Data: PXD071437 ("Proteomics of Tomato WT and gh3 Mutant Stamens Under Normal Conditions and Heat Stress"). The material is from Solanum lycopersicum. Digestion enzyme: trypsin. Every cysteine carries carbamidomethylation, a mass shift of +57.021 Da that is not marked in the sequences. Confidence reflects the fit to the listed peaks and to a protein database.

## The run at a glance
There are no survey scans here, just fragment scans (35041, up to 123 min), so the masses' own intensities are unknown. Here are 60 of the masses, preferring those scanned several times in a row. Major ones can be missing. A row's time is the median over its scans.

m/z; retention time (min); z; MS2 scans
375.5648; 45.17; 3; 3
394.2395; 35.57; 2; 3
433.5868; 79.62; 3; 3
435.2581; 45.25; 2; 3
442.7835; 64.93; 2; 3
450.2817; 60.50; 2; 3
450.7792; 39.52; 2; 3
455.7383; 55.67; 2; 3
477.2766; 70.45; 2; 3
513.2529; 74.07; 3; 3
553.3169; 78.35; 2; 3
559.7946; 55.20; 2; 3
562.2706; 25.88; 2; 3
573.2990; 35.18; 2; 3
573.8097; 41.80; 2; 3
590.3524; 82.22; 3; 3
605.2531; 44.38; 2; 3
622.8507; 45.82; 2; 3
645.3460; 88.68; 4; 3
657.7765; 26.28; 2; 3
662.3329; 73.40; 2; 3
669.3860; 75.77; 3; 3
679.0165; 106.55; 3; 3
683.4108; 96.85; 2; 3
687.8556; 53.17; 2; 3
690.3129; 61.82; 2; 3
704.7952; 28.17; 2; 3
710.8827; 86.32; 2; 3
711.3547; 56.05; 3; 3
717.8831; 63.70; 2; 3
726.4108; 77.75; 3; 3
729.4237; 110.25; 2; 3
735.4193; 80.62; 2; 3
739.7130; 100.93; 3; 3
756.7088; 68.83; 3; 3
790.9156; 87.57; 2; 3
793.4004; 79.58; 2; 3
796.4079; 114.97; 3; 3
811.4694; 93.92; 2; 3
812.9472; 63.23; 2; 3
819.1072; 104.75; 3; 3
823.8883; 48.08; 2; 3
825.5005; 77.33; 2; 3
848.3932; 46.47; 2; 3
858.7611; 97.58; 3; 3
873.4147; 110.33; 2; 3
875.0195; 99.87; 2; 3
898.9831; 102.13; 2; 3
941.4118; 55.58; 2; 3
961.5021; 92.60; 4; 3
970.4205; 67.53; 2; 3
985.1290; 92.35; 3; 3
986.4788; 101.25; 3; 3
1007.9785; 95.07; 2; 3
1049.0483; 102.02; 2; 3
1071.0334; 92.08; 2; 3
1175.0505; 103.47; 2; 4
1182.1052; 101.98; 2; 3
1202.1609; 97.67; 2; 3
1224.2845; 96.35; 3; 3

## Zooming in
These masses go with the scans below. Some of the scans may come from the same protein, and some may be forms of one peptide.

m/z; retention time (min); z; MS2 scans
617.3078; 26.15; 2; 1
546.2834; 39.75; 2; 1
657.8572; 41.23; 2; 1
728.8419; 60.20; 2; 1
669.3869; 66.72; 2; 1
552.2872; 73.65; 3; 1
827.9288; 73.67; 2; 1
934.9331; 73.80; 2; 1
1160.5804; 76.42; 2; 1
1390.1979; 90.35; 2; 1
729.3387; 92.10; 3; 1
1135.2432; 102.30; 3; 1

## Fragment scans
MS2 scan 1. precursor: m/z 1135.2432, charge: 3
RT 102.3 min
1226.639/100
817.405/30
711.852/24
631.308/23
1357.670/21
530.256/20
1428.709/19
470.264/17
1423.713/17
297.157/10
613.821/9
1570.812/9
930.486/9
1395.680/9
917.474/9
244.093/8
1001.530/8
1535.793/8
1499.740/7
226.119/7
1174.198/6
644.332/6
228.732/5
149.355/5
Rank 1: LINEPVEGGEGNNVLGQLAAAMPQAISVTPEER
How sure: 0.90
Runners-up: none close
Ions assigned: 1226.639 = y11; 817.405 = y7; 631.308 = y5; 1357.670 = y12; 530.256 = y4; 1428.709 = y13; 470.264 = b4; 297.157 = internal PQA; 613.821 = y11++; 1570.812 = y15; 930.486 = y8; 244.093 = internal NE; 1001.530 = y9; 1535.793 = b15; 1499.740 = y14; 226.119 = internal PQ

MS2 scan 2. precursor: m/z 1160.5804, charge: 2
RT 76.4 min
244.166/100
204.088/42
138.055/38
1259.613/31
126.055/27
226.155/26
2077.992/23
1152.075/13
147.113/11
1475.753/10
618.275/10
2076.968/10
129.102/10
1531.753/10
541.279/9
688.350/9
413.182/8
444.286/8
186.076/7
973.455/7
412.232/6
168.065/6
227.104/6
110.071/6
Rank 1: KPWEFTGPQTSPEYLDSIPK
How sure: 0.90
Runners-up: none close
Ions assigned: 244.166 = y2; 1259.613 = b11; 226.155 = b2; 2077.992 = y18-NH3; 1152.075 = p-NH3++; 147.113 = y1; 618.275 = internal PEYLD; 2076.968 = b18; 129.102 = y1-H2O; 1531.753 = y14; 541.279 = b4; 688.350 = b5; 413.182 = internal PWE; 444.286 = y4; 973.455 = b17-H2O++; 412.232 = b3; 227.104 = internal PE

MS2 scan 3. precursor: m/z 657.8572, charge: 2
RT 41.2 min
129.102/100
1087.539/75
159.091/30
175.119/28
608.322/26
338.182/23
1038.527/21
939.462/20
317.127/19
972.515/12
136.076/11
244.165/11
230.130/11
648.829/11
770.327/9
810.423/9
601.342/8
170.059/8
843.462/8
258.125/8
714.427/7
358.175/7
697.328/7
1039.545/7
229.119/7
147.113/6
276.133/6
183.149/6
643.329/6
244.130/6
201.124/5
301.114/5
Rank 1: VKDEELQNLAR
How sure: 0.98
Runners-up: none close
Ions assigned: 1087.539 = y9; 175.119 = y1; 608.322 = y10++; 972.515 = y8; 601.342 = y5; 843.462 = y7; 714.427 = y6; 697.328 = b6-NH3

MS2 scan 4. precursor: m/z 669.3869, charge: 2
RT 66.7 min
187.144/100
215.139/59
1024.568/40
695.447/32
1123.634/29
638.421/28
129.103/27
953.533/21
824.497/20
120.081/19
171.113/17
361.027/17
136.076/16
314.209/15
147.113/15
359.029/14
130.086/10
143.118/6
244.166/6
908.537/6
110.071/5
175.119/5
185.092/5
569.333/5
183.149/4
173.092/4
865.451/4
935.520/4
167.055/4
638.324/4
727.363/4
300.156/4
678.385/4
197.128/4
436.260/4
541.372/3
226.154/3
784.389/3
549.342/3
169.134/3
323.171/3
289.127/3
Rank 1: TIVAEEGPPALLK
How sure: 0.99
Runners-up: none close
Ions assigned: 187.144 = a2; 215.139 = b2; 1024.568 = y10; 695.447 = y7; 1123.634 = y11; 638.421 = y6; 129.103 = y1-H2O; 953.533 = y9; 824.497 = y8; 171.113 = internal VA; 314.209 = b3; 147.113 = y1; 130.086 = y1-NH3; 143.118 = internal VA-CO; 935.520 = y9-H2O; 300.156 = internal VAE; 197.128 = b2-H2O; 541.372 = y5; 323.171 = internal GPPA

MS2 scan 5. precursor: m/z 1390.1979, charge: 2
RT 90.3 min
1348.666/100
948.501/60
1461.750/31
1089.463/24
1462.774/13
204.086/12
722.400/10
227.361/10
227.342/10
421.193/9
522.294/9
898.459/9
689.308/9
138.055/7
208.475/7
Rank 1: IFCPATTQSQAIIPTSDPETVFDIK
How sure: 0.90
Runners-up: none close
Ions assigned: 1348.666 = y12; 948.501 = y8; 1461.750 = y13; 722.400 = y6; 421.193 = b3; 522.294 = y4

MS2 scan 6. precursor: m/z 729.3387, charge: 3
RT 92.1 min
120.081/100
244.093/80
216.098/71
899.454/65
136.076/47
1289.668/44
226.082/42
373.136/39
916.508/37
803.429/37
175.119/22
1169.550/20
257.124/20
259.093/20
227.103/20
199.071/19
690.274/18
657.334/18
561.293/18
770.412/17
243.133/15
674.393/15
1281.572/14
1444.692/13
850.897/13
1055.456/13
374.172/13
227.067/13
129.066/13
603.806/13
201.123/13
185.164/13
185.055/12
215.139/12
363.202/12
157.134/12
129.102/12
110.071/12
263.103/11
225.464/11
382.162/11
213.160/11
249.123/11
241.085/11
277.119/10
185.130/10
Rank 1: NEELAANYLLDHIHEFEE
How sure: 0.90
Runners-up: none close
Ions assigned: 120.081 = Imm-F; 244.093 = b2; 216.098 = a2; 136.076 = Imm-Y; 226.082 = b2-H2O; 373.136 = b3; 257.124 = internal AAN; 259.093 = y2-H2O; 690.274 = y5; 243.133 = internal EL; 1444.692 = y11; 850.897 = y14++; 1055.456 = y8; 227.067 = b2-NH3; 215.139 = internal EL-CO; 157.134 = internal LA-CO; 110.071 = Imm-H; 249.123 = internal EF-CO; 277.119 = internal EF; 185.130 = internal LA

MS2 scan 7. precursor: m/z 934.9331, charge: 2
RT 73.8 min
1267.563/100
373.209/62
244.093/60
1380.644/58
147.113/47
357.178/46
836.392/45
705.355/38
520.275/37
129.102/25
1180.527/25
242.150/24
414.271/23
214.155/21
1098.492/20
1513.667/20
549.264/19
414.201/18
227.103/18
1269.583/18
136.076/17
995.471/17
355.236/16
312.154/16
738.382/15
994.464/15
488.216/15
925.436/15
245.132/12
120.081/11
Rank 1: unassigned

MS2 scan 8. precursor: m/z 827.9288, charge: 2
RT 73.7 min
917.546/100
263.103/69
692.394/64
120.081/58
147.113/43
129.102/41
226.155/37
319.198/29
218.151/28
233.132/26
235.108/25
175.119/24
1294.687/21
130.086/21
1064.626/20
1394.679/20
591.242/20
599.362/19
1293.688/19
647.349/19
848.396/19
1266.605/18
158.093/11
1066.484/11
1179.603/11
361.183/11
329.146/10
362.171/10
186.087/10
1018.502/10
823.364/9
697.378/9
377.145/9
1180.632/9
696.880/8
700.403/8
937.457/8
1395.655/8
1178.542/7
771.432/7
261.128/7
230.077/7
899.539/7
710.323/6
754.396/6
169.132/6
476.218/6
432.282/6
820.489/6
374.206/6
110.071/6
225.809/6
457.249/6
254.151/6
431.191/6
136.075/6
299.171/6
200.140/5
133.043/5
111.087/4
Rank 1: FDVNDFPKPYLTAK
How sure: 0.99
Runners-up: none close
Ions assigned: 917.546 = y8; 263.103 = b2; 692.394 = y6; 120.081 = Imm-F; 147.113 = y1; 129.102 = y1-H2O; 226.155 = internal PK; 319.198 = y3; 218.151 = y2; 235.108 = a2; 1294.687 = y11 isotope; 130.086 = y1-NH3; 1064.626 = y9; 591.242 = b5; 1293.688 = y11; 647.349 = y11++; 329.146 = internal DVN; 362.171 = b3; 697.378 = y12++ isotope; 377.145 = internal NDF; 696.880 = y12++; 700.403 = internal PKPYLT; 230.077 = internal ND; 899.539 = y8-H2O; 754.396 = y13++; 476.218 = b4; 432.282 = y4; 820.489 = y7; 374.206 = internal PYL; 136.075 = Imm-Y; 200.140 = y2-H2O

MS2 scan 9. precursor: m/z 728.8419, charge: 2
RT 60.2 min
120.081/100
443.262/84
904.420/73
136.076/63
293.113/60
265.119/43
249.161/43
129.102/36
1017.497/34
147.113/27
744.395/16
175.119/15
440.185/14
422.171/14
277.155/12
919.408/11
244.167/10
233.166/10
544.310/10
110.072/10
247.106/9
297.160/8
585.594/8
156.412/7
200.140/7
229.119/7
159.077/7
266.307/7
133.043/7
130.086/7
Rank 1: EYFLCAETPGAAK
How sure: 0.99
Runners-up: none close
Ions assigned: 120.081 = Imm-F; 443.262 = y5; 904.420 = y9; 136.076 = Imm-Y; 293.113 = b2; 265.119 = a2; 129.102 = y1-H2O; 1017.497 = y10; 147.113 = y1; 744.395 = y8; 440.185 = b3; 422.171 = b3-H2O; 544.310 = y6; 200.140 = y2-H2O; 133.043 = Imm-C(cam); 130.086 = y1-NH3

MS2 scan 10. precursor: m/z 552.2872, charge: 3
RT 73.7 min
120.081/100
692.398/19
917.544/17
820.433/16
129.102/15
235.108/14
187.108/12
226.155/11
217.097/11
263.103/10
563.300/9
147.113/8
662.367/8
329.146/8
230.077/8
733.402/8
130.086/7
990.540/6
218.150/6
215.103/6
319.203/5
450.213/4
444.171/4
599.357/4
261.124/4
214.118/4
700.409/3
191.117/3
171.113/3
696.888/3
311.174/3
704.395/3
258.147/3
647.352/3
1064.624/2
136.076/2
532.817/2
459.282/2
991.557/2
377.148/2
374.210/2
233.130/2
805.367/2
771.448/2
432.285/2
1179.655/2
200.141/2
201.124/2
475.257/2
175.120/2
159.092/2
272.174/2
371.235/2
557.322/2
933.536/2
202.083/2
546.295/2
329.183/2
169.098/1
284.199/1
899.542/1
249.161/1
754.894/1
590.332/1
The same neutral mass as scan 8, in a different charge state and at about the same time. The peaks in common include that scan's y2, y3, y4, y6, y8, y9, y11++ and y12++.
Rank 1: FDVNDFPKPYLTAK
How sure: 0.99
Runners-up: none close
Ions assigned: 120.081 = Imm-F; 692.398 = y6; 917.544 = y8; 129.102 = y1-H2O; 235.108 = a2; 187.108 = internal DV-CO; 226.155 = internal PK; 263.103 = b2; 147.113 = y1; 329.146 = internal DVN; 230.077 = internal ND; 130.086 = y1-NH3; 218.150 = y2; 215.103 = internal DV; 319.203 = y3; 599.357 = internal PKPYL; 261.124 = internal PY; 700.409 = internal PKPYLT; 696.888 = y12++; 647.352 = y11++; 1064.624 = y9; 136.076 = Imm-Y; 532.817 = y9++; 459.282 = y8++; 377.148 = internal NDF; 374.210 = internal PYL; 233.130 = internal PY-CO; 432.285 = y4; 1179.655 = y10; 200.141 = y2-H2O; 201.124 = y2-NH3; 475.257 = internal PYLT; 202.083 = internal ND-CO; 546.295 = p-H2O+++; 899.542 = y8-H2O; 754.894 = b13++; 590.332 = y10++

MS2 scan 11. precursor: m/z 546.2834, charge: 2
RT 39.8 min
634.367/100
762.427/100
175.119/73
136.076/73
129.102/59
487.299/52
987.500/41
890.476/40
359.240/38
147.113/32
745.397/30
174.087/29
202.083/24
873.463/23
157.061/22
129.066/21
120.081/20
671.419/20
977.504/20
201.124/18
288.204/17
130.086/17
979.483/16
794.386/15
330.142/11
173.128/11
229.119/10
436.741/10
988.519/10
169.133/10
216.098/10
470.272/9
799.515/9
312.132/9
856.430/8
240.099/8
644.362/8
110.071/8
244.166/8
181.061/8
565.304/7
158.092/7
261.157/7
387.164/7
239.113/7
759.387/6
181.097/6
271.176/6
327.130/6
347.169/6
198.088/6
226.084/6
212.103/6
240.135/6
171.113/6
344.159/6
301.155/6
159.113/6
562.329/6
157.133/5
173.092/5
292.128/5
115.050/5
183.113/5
Rank 1: NSQQFQALR
How sure: 0.99
Runners-up: none close
Ions assigned: 634.367 = y5; 762.427 = y6; 175.119 = y1; 487.299 = y4; 890.476 = y7; 359.240 = y3; 745.397 = y6-NH3; 174.087 = a2; 202.083 = b2; 873.463 = y7-NH3; 120.081 = Imm-F; 288.204 = y2; 330.142 = b3; 216.098 = internal SQ; 470.272 = y4-NH3; 312.132 = b3-H2O; 158.092 = y1-NH3; 271.176 = y2-NH3; 347.169 = internal FQA; 198.088 = internal SQ-H2O; 344.159 = internal SQQ

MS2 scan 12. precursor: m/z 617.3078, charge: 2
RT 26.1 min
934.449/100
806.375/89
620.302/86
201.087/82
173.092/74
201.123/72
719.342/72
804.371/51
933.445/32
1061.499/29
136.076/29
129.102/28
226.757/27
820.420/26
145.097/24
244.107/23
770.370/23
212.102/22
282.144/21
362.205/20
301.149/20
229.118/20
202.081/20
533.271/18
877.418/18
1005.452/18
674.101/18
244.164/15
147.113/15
Rank 1: EAVNSLSGNGSAK
How sure: 0.99
Runners-up: none close
Ions assigned: 620.302 = y7; 201.087 = b2; 173.092 = a2; 201.123 = y2-NH3; 129.102 = y1-H2O; 820.420 = y9; 282.144 = b3-H2O; 362.205 = y4; 301.149 = internal VNS; 202.081 = internal NS; 533.271 = y6; 147.113 = y1

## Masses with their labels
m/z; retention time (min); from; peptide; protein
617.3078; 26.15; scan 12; EAVNSLSGNGSAK; PH domain-containing protein (K4BZG0)
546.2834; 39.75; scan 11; NSQQFQALR; Ubiquitin receptor RAD23 (A0A3Q7FVH0)
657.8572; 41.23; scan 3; VKDEELQNLAR; PH domain-containing protein (K4BZG0)
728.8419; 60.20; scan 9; EYFLCAETPGAAK; PH domain-containing protein (K4BZG0)
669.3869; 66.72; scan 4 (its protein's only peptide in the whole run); TIVAEEGPPALLK; S-adenosylmethionine transporter (A0A3Q7G5E9) (rests on one peptide)
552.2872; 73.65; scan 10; FDVNDFPKPYLTAK; Uncharacterized protein (A0A3Q7FBG9)
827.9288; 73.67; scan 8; FDVNDFPKPYLTAK; Uncharacterized protein (A0A3Q7FBG9)
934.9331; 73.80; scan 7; unlabelled; -
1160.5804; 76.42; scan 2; KPWEFTGPQTSPEYLDSIPK; Uncharacterized protein (A0A3Q7FBG9)
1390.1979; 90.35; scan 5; IFCPATTQSQAIIPTSDPETVFDIK; Uncharacterized protein (A0A3Q7FBG9)
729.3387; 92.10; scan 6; NEELAANYLLDHIHEFEE; Ubiquitin receptor RAD23 (A0A3Q7FVH0)
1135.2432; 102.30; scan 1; LINEPVEGGEGNNVLGQLAAAMPQAISVTPEER; Ubiquitin receptor RAD23 (A0A3Q7FVH0)

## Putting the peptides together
- Scans 1, 6 and 11: 3 peptides of Ubiquitin receptor RAD23 (A0A3Q7FVH0). These scans cover residues 102-110, 148-180 and 206-223 of its 223 residues.
- Scans 2, 5, 8 and 10: 3 peptides of Uncharacterized protein (LOC101258809, A0A3Q7FBG9). These scans cover residues 18-37, 43-67 and 99-112 of its 126 residues.
- Scans 3, 9 and 12: 3 peptides of PH domain-containing protein (LOC101250798, K4BZG0). These scans cover residues 51-63, 81-93 and 151-161 of its 439 residues.